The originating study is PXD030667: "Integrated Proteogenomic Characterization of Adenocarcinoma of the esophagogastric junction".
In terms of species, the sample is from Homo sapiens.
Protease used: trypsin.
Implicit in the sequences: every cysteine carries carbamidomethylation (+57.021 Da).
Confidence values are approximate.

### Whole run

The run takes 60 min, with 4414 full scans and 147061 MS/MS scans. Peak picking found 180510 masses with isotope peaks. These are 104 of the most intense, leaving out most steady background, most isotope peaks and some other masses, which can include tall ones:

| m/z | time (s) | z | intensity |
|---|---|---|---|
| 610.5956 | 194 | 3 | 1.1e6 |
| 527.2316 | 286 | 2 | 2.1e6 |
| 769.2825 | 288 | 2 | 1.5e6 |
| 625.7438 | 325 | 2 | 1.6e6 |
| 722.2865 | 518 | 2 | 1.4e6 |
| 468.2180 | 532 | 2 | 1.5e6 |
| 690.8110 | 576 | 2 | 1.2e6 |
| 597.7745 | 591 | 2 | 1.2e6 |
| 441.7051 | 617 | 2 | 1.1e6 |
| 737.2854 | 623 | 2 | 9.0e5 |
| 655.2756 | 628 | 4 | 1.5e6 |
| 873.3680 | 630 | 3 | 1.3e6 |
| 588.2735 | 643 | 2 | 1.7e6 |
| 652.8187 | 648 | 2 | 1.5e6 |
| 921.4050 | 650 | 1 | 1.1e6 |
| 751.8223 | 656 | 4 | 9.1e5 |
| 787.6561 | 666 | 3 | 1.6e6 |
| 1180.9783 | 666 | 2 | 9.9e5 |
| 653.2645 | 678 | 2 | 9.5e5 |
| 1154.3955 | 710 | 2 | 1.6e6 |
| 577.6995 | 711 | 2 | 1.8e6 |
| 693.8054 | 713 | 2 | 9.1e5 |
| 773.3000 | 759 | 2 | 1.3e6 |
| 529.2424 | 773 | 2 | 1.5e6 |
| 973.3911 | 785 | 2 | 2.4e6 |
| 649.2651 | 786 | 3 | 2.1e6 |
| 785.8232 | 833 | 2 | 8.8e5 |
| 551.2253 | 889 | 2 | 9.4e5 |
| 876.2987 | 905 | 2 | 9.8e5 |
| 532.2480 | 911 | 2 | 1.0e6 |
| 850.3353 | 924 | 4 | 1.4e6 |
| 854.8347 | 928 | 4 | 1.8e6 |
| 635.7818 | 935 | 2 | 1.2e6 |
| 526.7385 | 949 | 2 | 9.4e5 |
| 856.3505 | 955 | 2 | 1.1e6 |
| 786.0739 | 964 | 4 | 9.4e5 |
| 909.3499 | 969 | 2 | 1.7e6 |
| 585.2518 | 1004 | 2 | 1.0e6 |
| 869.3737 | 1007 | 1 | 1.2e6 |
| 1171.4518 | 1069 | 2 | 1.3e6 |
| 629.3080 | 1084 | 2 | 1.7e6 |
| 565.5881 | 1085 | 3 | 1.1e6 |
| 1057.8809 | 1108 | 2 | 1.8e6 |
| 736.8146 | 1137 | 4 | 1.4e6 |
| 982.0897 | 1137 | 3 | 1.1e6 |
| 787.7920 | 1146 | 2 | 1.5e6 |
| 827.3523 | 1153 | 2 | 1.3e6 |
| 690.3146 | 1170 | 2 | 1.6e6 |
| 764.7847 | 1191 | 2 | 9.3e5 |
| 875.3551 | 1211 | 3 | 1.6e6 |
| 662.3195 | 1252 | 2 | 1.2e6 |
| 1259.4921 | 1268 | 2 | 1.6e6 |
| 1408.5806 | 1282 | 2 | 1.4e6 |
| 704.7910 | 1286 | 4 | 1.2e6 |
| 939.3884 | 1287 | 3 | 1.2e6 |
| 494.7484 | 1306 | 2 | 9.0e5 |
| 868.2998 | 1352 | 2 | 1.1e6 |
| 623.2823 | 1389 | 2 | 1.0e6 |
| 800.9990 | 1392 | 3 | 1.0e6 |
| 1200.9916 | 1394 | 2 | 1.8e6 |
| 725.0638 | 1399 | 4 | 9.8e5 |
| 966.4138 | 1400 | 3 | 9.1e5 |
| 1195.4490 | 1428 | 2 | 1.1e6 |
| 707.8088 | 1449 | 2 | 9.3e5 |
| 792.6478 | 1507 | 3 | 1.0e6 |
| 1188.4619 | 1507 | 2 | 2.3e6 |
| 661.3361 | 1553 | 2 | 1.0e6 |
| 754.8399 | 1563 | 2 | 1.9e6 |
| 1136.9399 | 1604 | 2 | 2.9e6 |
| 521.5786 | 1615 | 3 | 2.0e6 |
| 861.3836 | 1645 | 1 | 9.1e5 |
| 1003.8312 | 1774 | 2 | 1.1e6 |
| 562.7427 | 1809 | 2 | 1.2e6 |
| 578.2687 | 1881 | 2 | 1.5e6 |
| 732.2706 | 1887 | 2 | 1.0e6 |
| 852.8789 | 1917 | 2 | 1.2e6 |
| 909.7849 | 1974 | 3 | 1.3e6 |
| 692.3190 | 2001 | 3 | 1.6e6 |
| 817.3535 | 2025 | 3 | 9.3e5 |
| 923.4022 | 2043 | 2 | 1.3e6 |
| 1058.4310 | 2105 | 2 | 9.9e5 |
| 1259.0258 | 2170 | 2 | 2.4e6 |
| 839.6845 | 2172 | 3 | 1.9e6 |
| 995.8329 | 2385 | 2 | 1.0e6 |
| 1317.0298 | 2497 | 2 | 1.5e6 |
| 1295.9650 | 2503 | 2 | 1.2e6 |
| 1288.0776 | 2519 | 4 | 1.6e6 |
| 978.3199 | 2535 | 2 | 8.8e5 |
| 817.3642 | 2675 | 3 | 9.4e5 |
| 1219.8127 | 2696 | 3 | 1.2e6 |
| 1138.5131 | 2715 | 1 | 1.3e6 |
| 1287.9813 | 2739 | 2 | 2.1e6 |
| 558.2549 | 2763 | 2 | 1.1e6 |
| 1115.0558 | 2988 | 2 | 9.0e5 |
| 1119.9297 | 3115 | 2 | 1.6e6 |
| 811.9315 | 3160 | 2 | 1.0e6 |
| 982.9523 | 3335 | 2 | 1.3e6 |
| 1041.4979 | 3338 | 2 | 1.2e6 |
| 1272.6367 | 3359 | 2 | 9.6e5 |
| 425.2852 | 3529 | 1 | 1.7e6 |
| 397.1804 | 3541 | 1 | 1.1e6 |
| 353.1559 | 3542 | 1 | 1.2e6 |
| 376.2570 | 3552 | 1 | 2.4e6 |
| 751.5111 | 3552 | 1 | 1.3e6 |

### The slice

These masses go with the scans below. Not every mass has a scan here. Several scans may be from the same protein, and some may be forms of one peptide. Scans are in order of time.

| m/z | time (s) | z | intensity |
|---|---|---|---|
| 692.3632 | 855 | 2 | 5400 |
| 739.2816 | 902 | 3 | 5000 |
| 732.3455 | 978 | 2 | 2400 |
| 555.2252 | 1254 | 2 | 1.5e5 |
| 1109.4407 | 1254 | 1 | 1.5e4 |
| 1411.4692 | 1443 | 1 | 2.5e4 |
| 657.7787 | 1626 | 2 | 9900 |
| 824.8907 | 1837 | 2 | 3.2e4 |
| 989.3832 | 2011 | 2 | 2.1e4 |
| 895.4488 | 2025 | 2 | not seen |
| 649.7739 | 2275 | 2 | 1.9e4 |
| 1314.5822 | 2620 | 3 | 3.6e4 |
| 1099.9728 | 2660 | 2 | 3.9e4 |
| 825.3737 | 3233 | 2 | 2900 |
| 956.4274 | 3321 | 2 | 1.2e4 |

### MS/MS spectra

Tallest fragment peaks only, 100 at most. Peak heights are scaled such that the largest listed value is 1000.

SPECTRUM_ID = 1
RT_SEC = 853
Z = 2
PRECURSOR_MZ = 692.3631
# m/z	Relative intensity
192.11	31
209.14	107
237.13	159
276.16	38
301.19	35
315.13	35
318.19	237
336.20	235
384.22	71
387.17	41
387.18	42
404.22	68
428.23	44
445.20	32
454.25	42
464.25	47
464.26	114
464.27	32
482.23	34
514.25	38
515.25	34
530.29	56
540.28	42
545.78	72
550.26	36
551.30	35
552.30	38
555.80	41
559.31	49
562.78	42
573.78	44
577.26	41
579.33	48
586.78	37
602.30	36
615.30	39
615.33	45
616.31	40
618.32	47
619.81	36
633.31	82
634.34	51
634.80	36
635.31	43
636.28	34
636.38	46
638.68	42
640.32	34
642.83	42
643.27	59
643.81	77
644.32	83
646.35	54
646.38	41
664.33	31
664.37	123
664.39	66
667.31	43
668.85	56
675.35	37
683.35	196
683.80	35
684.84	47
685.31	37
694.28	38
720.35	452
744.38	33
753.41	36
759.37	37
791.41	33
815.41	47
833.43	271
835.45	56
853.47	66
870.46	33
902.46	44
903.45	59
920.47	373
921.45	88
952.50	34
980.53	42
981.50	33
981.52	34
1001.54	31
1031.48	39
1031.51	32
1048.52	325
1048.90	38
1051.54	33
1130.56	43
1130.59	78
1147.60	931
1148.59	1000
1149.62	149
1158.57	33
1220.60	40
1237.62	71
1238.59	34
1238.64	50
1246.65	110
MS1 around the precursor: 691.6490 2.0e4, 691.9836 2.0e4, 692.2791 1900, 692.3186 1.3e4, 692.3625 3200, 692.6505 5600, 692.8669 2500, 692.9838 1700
Shortlist: {"HVVQSISTQQEK": 0.99}
Source protein: ATP synthase peripheral stalk subunit b, mitochondrial (ATP5PB, P24539)
Peak identities:
  209.14 a_2
  237.13 b_2
  276.16 y_2
  318.19 b_3-18
  336.20 b_3
  387.18 y_3-17
  404.22 y_3
  464.26 b_4
  514.25 y_4-18
  515.25 y_4-17
  545.78 b_10-18^2+
  551.30 b_5
  615.30 y_5-18
  615.33 y_11-17^2+
  633.31 y_5
  636.38 a_6
  646.38 b_6-18
  664.39 b_6
  683.35 p-18^2+
  720.35 y_6
  815.41 y_7-18
  833.43 y_7
  902.46 y_8-18
  903.45 y_8-17
  920.47 y_8
  980.53 b_9
  1031.51 y_9-17
  1048.52 y_9
  1130.56 y_10-17
  1147.60 y_10
  1148.59 y_10 13C
  1220.60 b_11-17
  1237.62 b_11
  1246.65 y_11

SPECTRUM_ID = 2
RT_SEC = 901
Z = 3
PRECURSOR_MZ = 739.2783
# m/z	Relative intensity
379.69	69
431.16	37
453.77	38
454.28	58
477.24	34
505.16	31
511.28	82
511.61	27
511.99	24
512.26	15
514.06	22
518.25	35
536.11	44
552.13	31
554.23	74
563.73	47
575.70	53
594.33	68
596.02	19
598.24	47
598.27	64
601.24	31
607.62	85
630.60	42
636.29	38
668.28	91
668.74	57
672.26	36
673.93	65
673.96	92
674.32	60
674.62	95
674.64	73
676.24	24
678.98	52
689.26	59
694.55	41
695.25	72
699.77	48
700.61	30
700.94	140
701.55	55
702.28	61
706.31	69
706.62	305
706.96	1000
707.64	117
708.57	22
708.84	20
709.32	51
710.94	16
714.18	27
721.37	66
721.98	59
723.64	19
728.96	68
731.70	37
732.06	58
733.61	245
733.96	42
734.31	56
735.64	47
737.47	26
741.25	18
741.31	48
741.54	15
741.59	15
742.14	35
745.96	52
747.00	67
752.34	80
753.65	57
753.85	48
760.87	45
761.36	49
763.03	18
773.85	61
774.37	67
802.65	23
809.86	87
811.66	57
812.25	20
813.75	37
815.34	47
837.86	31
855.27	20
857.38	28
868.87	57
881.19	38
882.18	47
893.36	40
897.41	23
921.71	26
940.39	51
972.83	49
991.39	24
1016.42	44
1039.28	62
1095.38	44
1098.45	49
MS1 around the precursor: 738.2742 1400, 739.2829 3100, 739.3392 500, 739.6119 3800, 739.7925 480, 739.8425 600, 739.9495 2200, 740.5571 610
Shortlist: {"DNSNS(ph)DS(ph)EGEDRRPAGPPR": 0.70, "DNS(ph)NSDS(ph)EGEDRRPAGPPR": 0.20}
The site of the modification is ambiguous.
Source protein: NFATC2-interacting protein (NFATC2IP, Q8NCF5)
Peak identities for the first candidate:
  431.16 b_4
  453.77 y_8^2+
  511.28 y_9^2+
  594.33 y_6
  700.94 y_18^3+
  706.62 p-98^3+
  733.61 p-17^3+
  752.34 y_13^2+
  760.87 y_14-98^2+
  809.86 y_14^2+
  893.36 y_15^2+
  972.83 b_17^2+

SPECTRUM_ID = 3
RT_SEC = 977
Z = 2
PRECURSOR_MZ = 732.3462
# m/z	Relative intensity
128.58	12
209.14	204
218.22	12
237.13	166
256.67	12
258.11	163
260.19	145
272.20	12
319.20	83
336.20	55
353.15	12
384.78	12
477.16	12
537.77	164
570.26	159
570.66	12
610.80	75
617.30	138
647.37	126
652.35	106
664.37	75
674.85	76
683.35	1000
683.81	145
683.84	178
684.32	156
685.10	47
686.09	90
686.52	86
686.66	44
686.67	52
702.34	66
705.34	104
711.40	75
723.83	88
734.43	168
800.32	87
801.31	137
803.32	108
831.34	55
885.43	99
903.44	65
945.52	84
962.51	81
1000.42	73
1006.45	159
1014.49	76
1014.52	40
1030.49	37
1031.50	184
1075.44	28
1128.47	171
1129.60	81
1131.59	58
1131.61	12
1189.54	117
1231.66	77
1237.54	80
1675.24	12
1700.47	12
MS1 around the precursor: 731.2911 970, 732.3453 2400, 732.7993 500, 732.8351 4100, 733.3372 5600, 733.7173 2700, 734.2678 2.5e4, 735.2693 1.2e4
Against scan 1, this peptide measures about 79.97 Da heavier. Recurring here: that scan's b_2, b_3 and b_6. Moved by the same mass: scan 1's y_6 to 800.32, y_8 to 1000.42, y_9 to 1128.47.
Shortlist: {"HVVQSIS(ph)TQQEK": 0.60, "HVVQSIST(ph)QQEK": 0.30}
The site of the modification is ambiguous.
Source protein: ATP synthase peripheral stalk subunit b, mitochondrial (ATP5PB, P24539)
Peak identities for the first candidate:
  209.14 a_2
  237.13 b_2
  336.20 b_3
  664.37 b_6
  683.35 p-98^2+
  702.34 y_6-98
  723.83 p-17^2+
  800.32 y_6
  962.51 b_9-98
  1000.42 y_8
  1128.47 y_9

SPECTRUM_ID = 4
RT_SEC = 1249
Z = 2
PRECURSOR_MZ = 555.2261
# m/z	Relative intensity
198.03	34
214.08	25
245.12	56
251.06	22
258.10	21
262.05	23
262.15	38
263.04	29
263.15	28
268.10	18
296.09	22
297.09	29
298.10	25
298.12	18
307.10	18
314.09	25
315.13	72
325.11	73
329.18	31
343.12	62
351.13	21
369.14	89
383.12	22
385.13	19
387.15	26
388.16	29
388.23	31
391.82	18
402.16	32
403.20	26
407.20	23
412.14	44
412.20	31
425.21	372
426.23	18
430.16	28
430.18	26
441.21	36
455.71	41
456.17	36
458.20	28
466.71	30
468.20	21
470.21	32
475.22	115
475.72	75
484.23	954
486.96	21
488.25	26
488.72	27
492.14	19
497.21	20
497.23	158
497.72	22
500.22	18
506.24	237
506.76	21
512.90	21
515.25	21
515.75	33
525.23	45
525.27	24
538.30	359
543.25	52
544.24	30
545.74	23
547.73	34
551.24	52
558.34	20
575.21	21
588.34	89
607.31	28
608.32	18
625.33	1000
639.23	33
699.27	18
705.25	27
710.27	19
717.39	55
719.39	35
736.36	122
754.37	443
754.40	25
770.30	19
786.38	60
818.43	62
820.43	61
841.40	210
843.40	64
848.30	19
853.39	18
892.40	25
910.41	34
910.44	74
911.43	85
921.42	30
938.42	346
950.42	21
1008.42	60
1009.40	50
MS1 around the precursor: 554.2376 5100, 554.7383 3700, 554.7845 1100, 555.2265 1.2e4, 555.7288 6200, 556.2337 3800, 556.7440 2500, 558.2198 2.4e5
Shortlist: {"TS(ph)SESIYSR": 0.85, "T(ph)SSESIYSR": 0.10}
The site of the modification is ambiguous.
Source protein: Actin-binding LIM protein 1 (ABLIM1, O14639)
Peak identities for the first candidate:
  245.12 y_2-17
  258.10 b_3-98
  262.15 y_2
  387.15 b_4-98
  407.20 y_3-18
  412.20 y_7-18^2+
  425.21 y_3
  455.71 y_8-98^2+
  506.24 p-98^2+
  538.30 y_4
  607.31 y_5-18
  625.33 y_5
  736.36 y_6-18
  754.37 y_6
  841.40 y_7
  848.30 b_7

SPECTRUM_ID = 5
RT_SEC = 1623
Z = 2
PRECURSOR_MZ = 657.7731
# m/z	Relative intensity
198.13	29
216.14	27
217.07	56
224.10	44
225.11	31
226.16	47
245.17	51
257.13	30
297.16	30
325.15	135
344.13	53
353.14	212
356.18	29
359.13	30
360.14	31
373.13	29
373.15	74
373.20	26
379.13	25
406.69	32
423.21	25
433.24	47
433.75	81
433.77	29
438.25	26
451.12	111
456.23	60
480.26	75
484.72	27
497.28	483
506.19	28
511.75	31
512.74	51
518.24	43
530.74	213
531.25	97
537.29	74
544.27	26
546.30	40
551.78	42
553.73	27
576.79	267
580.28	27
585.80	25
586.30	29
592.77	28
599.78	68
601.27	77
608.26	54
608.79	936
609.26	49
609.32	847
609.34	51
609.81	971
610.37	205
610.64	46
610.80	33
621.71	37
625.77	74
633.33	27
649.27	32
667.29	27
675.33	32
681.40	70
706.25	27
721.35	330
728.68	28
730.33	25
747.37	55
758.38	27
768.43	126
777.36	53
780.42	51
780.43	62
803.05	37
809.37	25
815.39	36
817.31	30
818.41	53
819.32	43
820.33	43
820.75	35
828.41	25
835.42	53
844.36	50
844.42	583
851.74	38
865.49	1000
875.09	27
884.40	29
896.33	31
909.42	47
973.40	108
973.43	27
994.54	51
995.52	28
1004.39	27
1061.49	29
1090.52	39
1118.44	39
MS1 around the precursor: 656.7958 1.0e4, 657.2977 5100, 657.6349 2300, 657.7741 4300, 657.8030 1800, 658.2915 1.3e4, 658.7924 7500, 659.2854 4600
Shortlist: {"GVS(ph)M(ox)PNM(ox)LEPK": 0.99}
Source protein: Actin-binding LIM protein 1 (ABLIM1, O14639)
Peak identities:
  226.16 y_2-18
  356.18 y_3-17
  373.15 b_4-98
  373.20 y_3
  530.74 y_9-98^2+
  580.28 y_10-98^2+
  601.27 int PNM(ox)LE
  608.79 p-98^2+
  625.77 p-64^2+
  633.33 y_5
  649.27 p-17^2+
  730.33 y_6-17
  747.37 y_6
  844.36 b_8-98
  844.42 y_7
  973.40 b_9-98

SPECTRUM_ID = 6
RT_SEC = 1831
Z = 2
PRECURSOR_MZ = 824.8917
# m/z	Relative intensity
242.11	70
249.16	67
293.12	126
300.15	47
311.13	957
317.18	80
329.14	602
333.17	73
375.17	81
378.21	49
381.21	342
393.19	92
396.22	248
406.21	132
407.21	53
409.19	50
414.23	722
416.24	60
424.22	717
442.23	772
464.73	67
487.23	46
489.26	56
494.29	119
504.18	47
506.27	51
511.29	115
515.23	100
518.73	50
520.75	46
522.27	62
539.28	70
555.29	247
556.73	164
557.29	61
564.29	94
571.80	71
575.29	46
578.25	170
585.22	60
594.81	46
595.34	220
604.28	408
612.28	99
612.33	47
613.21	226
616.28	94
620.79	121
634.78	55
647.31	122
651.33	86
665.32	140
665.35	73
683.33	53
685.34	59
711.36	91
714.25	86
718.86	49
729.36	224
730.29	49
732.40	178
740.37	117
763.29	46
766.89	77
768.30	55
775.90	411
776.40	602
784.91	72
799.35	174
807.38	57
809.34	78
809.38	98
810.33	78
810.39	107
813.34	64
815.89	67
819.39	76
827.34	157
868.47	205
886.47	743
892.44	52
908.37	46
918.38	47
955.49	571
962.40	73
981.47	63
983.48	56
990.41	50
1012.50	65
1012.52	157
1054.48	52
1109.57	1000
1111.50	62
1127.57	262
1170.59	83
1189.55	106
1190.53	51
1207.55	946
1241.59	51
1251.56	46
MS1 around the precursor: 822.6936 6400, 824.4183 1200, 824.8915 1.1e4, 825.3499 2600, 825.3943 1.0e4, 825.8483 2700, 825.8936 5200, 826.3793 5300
Shortlist: {"PGSSIPGS(ph)PGHTIYAK": 0.99}
Source protein: Actin-binding LIM protein 1 (ABLIM1, O14639)
Peak identities:
  311.13 b_4-18
  329.14 b_4
  381.21 y_3
  393.19 int PGHT
  414.23 a_5
  424.22 b_5-18
  442.23 b_5
  494.29 y_4
  506.27 int PGHTI
  511.29 a_6
  518.73 b_11-18^2+
  539.28 b_6
  555.29 y_11-98^2+
  578.25 b_12^2+
  595.34 y_5
  604.28 y_11^2+
  613.21 int PGS(ph)PGH
  634.78 b_13^2+
  665.32 b_8-98
  732.40 y_6
  763.29 b_8
  775.90 p-98^2+
  776.40 p-98^2+ 13C
  815.89 p-18^2+
  819.39 b_10-98
  868.47 y_8-18
  886.47 y_8
  955.49 y_9-98
  1012.52 y_10-98
  1109.57 y_11-98
  1170.59 b_13-98
  1189.55 y_11-18
  1190.53 y_11-17
  1207.55 y_11

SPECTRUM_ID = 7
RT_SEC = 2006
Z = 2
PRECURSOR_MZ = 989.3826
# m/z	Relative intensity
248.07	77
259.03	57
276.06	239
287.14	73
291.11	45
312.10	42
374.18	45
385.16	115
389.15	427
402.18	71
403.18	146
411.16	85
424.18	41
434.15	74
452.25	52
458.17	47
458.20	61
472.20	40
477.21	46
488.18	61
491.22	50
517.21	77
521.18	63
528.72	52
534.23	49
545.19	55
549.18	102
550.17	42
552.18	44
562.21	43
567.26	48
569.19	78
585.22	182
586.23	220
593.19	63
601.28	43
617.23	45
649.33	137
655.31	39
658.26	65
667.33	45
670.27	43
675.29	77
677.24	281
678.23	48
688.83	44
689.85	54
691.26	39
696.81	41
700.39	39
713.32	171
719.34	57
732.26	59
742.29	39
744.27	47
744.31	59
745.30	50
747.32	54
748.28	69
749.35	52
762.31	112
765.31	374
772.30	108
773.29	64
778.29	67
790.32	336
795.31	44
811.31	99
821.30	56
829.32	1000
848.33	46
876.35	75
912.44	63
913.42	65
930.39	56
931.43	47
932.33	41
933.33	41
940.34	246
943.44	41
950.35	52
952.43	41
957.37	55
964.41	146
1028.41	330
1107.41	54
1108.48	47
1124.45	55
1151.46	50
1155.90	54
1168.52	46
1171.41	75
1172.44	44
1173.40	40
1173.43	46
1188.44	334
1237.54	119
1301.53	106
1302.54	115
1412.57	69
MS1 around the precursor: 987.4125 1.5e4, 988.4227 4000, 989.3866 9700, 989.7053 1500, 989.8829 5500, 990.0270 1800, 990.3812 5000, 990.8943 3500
Shortlist: {"DCLCQLCAQPM(ox)SSS(ph)PK": 0.95}
Source protein: Actin-binding LIM protein 1 (ABLIM1, O14639)
Peak identities:
  248.07 a_2
  276.06 b_2
  389.15 b_3
  411.16 y_3
  549.18 b_4
  562.21 int CLCQ
  585.22 y_5
  677.24 b_5
  732.26 y_6
  765.31 y_7-64
  772.30 b_6-18
  773.29 b_6-17
  790.32 b_6
  795.31 y_13^2+
  811.31 y_7-18
  829.32 y_7
  933.33 b_7-17
  940.34 y_8-17
  950.35 b_7
  957.37 y_8
  964.41 y_9-64
  1028.41 y_9
  1124.45 y_10-64
  1171.41 y_10-17
  1188.44 y_10
  1301.53 y_11
  1302.54 y_11 13C
  1412.57 y_12-17

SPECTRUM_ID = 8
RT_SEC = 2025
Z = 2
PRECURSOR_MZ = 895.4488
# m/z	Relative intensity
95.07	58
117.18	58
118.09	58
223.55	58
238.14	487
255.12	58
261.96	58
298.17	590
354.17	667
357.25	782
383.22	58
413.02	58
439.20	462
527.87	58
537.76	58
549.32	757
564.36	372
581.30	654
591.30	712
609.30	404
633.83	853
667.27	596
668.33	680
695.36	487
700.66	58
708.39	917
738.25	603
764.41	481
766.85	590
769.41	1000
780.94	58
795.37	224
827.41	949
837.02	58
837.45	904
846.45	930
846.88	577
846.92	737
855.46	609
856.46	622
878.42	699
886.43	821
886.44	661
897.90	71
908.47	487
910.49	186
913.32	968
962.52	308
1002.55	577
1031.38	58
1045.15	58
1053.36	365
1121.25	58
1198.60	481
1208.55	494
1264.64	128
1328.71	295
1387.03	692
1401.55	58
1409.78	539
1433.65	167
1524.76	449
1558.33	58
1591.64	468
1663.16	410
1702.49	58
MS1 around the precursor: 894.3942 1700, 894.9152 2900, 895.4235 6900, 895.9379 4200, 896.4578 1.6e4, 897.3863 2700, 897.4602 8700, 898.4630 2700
Shortlist: {"HQTLEVSLSRDS(ph)PLK": 0.70, "HQT(ph)LEVSLSRDSPLK": 0.20}
The site of the modification is ambiguous.
Source protein: NFATC2-interacting protein (NFATC2IP, Q8NCF5)
Peak identities for the first candidate:
  357.25 y_3
  581.30 a_5
  591.30 y_10^2+
  609.30 b_5
  633.83 b_11^2+
  668.33 b_12-98^2+
  795.37 y_6
  846.45 p-98^2+
  886.44 p-18^2+
  908.47 b_8
  1433.65 b_12
  1524.76 y_13

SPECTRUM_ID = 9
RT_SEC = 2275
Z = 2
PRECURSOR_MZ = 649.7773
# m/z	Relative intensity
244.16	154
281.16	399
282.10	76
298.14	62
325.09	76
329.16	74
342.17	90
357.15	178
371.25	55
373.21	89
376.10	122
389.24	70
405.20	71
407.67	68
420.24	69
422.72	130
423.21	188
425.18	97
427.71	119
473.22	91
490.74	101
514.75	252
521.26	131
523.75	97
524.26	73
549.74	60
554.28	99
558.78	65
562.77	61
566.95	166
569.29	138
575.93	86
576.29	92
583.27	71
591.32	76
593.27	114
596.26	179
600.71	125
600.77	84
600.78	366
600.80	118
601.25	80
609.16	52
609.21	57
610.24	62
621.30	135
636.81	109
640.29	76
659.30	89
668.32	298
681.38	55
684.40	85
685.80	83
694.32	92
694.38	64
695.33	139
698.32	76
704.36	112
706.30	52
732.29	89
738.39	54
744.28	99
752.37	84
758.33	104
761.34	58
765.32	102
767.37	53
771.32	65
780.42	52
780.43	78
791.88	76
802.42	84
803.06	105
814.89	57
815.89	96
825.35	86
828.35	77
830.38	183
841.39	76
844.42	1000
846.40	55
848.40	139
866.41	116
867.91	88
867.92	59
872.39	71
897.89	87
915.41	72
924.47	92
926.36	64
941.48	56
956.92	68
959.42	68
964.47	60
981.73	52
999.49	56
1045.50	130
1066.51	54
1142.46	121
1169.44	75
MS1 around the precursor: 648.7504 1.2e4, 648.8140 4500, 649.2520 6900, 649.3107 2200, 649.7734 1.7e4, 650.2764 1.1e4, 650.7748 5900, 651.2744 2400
Shortlist: {"GVS(ph)MPNM(ox)LEPK": 0.90}
Source protein: Actin-binding LIM protein 1 (ABLIM1, O14639)
Peak identities:
  244.16 y_2
  373.21 y_3
  422.72 y_7^2+
  600.80 p-98^2+
  844.42 y_7
  926.36 b_8
  1142.46 y_9

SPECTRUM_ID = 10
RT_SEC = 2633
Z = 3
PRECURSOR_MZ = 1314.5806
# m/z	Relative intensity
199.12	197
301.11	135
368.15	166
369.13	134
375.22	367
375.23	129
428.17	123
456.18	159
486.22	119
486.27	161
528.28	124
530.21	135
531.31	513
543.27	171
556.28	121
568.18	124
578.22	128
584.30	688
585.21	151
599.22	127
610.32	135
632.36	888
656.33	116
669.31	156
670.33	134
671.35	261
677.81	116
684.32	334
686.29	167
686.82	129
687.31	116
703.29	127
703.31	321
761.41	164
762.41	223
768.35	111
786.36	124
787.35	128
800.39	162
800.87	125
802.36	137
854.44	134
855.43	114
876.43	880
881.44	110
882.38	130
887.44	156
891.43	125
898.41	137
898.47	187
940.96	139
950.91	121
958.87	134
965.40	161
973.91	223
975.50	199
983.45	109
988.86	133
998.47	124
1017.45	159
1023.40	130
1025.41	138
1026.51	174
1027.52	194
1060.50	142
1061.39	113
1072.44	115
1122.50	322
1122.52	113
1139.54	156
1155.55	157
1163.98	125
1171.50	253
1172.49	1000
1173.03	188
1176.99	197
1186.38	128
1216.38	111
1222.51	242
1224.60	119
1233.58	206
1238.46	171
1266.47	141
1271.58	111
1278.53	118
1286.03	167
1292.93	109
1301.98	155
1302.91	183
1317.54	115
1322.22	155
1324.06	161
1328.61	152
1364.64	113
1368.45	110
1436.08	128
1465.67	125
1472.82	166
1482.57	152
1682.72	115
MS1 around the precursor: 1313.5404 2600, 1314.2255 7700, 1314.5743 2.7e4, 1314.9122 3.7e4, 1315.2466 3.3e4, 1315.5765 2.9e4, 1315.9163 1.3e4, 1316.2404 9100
Shortlist: unknown

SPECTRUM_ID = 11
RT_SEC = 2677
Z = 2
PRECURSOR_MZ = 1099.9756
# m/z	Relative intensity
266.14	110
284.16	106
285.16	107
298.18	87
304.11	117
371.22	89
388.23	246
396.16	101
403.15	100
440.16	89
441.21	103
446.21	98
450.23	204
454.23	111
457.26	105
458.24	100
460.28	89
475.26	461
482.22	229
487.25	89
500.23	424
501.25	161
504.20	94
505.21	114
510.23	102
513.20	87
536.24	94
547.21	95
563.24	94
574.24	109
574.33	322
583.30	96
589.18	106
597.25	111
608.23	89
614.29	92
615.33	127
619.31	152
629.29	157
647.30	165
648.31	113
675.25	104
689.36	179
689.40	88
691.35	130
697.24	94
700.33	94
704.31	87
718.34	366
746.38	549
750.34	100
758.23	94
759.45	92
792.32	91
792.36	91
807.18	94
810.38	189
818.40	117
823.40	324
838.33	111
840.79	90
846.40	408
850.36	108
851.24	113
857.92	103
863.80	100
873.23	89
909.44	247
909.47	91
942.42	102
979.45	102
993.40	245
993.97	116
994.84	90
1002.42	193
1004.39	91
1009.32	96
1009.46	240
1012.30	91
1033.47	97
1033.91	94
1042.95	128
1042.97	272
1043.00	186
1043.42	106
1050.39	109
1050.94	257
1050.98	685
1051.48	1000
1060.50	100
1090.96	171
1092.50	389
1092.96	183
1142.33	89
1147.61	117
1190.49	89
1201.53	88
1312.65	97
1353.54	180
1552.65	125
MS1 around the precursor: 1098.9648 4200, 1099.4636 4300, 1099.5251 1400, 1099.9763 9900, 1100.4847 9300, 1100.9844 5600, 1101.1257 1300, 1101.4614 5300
Shortlist: {"PVSTDFAQYNS(ph)YGDVSGGVR": 0.99}
Source protein: Actin-binding LIM protein 1 (ABLIM1, O14639)
Peak identities:
  284.16 b_3
  388.23 y_4
  457.26 y_5-18
  458.24 y_5-17
  475.26 y_5
  482.22 b_5-18
  500.23 b_5
  510.23 int FAQY
  574.33 y_6
  619.31 a_6
  629.29 b_6-18
  647.30 b_6
  689.36 y_7
  700.33 b_7-18
  718.34 b_7
  746.38 y_8
  818.40 a_8
  846.40 b_8
  850.36 y_15^2+
  909.44 y_9
  993.40 y_18-17^2+
  1009.46 b_9
  1042.95 y_19-17^2+
  1050.98 p-98^2+
  1051.48 p-98^2+ 13C
  1090.96 p-18^2+
  1092.50 y_11-98
  1190.49 y_11
  1353.54 y_12
  1552.65 y_14

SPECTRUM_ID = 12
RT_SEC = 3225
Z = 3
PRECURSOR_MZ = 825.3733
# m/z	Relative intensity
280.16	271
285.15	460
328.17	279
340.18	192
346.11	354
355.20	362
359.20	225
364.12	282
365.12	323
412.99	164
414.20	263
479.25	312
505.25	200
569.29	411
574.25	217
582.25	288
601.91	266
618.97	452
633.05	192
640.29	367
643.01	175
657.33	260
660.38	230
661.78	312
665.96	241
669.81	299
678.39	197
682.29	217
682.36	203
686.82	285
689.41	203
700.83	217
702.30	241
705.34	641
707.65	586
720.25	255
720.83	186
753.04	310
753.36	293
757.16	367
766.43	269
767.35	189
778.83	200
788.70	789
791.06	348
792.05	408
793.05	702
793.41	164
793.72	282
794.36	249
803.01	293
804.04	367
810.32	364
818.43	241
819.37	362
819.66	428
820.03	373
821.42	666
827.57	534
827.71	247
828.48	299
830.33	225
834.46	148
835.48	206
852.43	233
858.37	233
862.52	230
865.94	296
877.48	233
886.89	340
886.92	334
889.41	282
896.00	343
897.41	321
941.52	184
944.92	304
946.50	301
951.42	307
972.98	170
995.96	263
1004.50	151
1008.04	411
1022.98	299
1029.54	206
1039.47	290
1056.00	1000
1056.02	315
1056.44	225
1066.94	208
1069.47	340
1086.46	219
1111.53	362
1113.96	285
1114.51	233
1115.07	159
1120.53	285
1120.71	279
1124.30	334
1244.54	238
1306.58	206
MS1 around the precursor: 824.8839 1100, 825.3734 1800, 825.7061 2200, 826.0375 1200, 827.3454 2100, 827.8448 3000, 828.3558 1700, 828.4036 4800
Shortlist: {"M(ox)SEPLQSVVDHMATHLGVS(ph)PSR": 0.85}
Source protein: NFATC2-interacting protein (NFATC2IP, Q8NCF5)
Peak identities:
  346.11 b_3-18
  359.20 y_3
  364.12 b_3
  569.29 y_11-98^2+
  574.25 b_5
  682.29 y_6
  686.82 y_12^2+
  702.30 b_6
  804.04 p-64^3+
  819.37 p-18^3+
  834.46 y_8-98
  886.92 y_16^2+
  1056.00 y_19^2+
  1111.53 y_20-18^2+
  1115.07 y_21-98^2+
  1120.53 y_20^2+

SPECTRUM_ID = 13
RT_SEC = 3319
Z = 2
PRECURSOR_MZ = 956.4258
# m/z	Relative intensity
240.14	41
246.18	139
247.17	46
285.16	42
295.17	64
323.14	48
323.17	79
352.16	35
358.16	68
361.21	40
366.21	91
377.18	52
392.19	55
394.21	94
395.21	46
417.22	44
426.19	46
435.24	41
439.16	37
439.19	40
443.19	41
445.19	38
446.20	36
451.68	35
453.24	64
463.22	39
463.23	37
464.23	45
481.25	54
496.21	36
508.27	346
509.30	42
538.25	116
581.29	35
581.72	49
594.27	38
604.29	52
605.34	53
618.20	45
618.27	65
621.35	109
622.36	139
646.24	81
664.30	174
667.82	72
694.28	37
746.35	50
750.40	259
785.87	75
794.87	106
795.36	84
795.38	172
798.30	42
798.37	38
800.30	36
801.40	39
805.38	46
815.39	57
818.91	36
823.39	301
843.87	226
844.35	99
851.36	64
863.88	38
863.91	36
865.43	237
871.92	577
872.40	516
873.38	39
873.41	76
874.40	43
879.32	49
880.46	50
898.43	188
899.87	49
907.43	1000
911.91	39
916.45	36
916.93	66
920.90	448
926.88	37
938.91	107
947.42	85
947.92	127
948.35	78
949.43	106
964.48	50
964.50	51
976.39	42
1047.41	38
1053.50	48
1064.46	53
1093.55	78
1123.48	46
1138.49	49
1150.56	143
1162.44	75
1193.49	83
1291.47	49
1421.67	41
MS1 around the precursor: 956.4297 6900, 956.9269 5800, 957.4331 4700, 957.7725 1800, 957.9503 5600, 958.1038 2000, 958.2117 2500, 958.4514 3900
Shortlist: {"APGPASGGS(ph)GEVDELFDVK": 0.60, "APGPAS(ph)GGSGEVDELFDVK": 0.40}
The site of the modification is ambiguous.
Source protein: Coatomer subunit epsilon (COPE, O14579)
Peak identities for the first candidate:
  246.18 y_2
  295.17 a_4
  323.17 b_4
  358.16 int DEL
  361.21 y_3
  366.21 a_5
  394.21 b_5
  453.24 a_6
  463.23 b_6-18
  481.25 b_6
  508.27 y_4
  621.35 y_5
  664.30 b_9-98
  746.35 y_15-98^2+
  750.40 y_6
  794.87 y_16-98^2+
  795.38 y_16-98^2+ 13C
  823.39 y_17-98^2+
  843.87 y_16^2+
  863.88 y_17-17^2+
  865.43 y_7
  871.92 y_18-98^2+
  907.43 p-98^2+
  911.91 y_18-18^2+
  920.90 y_18^2+
  947.42 p-18^2+
  947.92 p-17^2+
  948.35 b_11
  949.43 b_12-98
  964.50 y_8
  1047.41 b_12
  1064.46 b_13-98
  1093.55 y_9
  1150.56 y_10
  1162.44 b_13
  1193.49 b_14-98
  1291.47 b_14

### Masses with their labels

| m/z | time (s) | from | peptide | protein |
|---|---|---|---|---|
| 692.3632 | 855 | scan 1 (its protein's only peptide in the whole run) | HVVQSISTQQEK | ATP5PB (rests on one peptide) |
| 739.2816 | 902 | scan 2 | DNSNS(ph)DS(ph)EGEDRRPAGPPR (site uncertain) | NFATC2IP |
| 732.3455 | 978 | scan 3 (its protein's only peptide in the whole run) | HVVQSIS(ph)TQQEK (site uncertain) | ATP5PB (rests on one peptide) |
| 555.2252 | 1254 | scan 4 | TS(ph)SESIYSR (site uncertain) | ABLIM1 |
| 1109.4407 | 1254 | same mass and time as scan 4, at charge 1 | TS(ph)SESIYSR (site uncertain) | ABLIM1 |
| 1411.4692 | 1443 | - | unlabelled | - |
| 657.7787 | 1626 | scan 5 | GVS(ph)M(ox)PNM(ox)LEPK | ABLIM1 |
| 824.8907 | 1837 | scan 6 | PGSSIPGS(ph)PGHTIYAK | ABLIM1 |
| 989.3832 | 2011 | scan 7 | DCLCQLCAQPM(ox)SSS(ph)PK | ABLIM1 |
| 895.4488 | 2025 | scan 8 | HQTLEVSLSRDS(ph)PLK (site uncertain) | NFATC2IP |
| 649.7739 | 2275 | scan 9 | GVS(ph)MPNM(ox)LEPK | ABLIM1 |
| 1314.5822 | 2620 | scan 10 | unlabelled | - |
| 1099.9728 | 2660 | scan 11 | PVSTDFAQYNS(ph)YGDVSGGVR | ABLIM1 |
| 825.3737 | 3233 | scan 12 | M(ox)SEPLQSVVDHMATHLGVS(ph)PSR | NFATC2IP |
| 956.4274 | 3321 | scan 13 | APGPASGGS(ph)GEVDELFDVK (site uncertain) | COPE |

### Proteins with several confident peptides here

- Scans 2, 8 and 12: 3 peptides of NFATC2-interacting protein (NFATC2IP, Q8NCF5). These scans cover residues 86-104, 282-303 and 358-372 of its 419 residues.
- Scans 4, 5, 6, 7, 9 and 11: 5 peptides of Actin-binding LIM protein 1 (ABLIM1, O14639). These scans cover residues 203-218, 351-375, 667-686 and 704-714 of its 778 residues.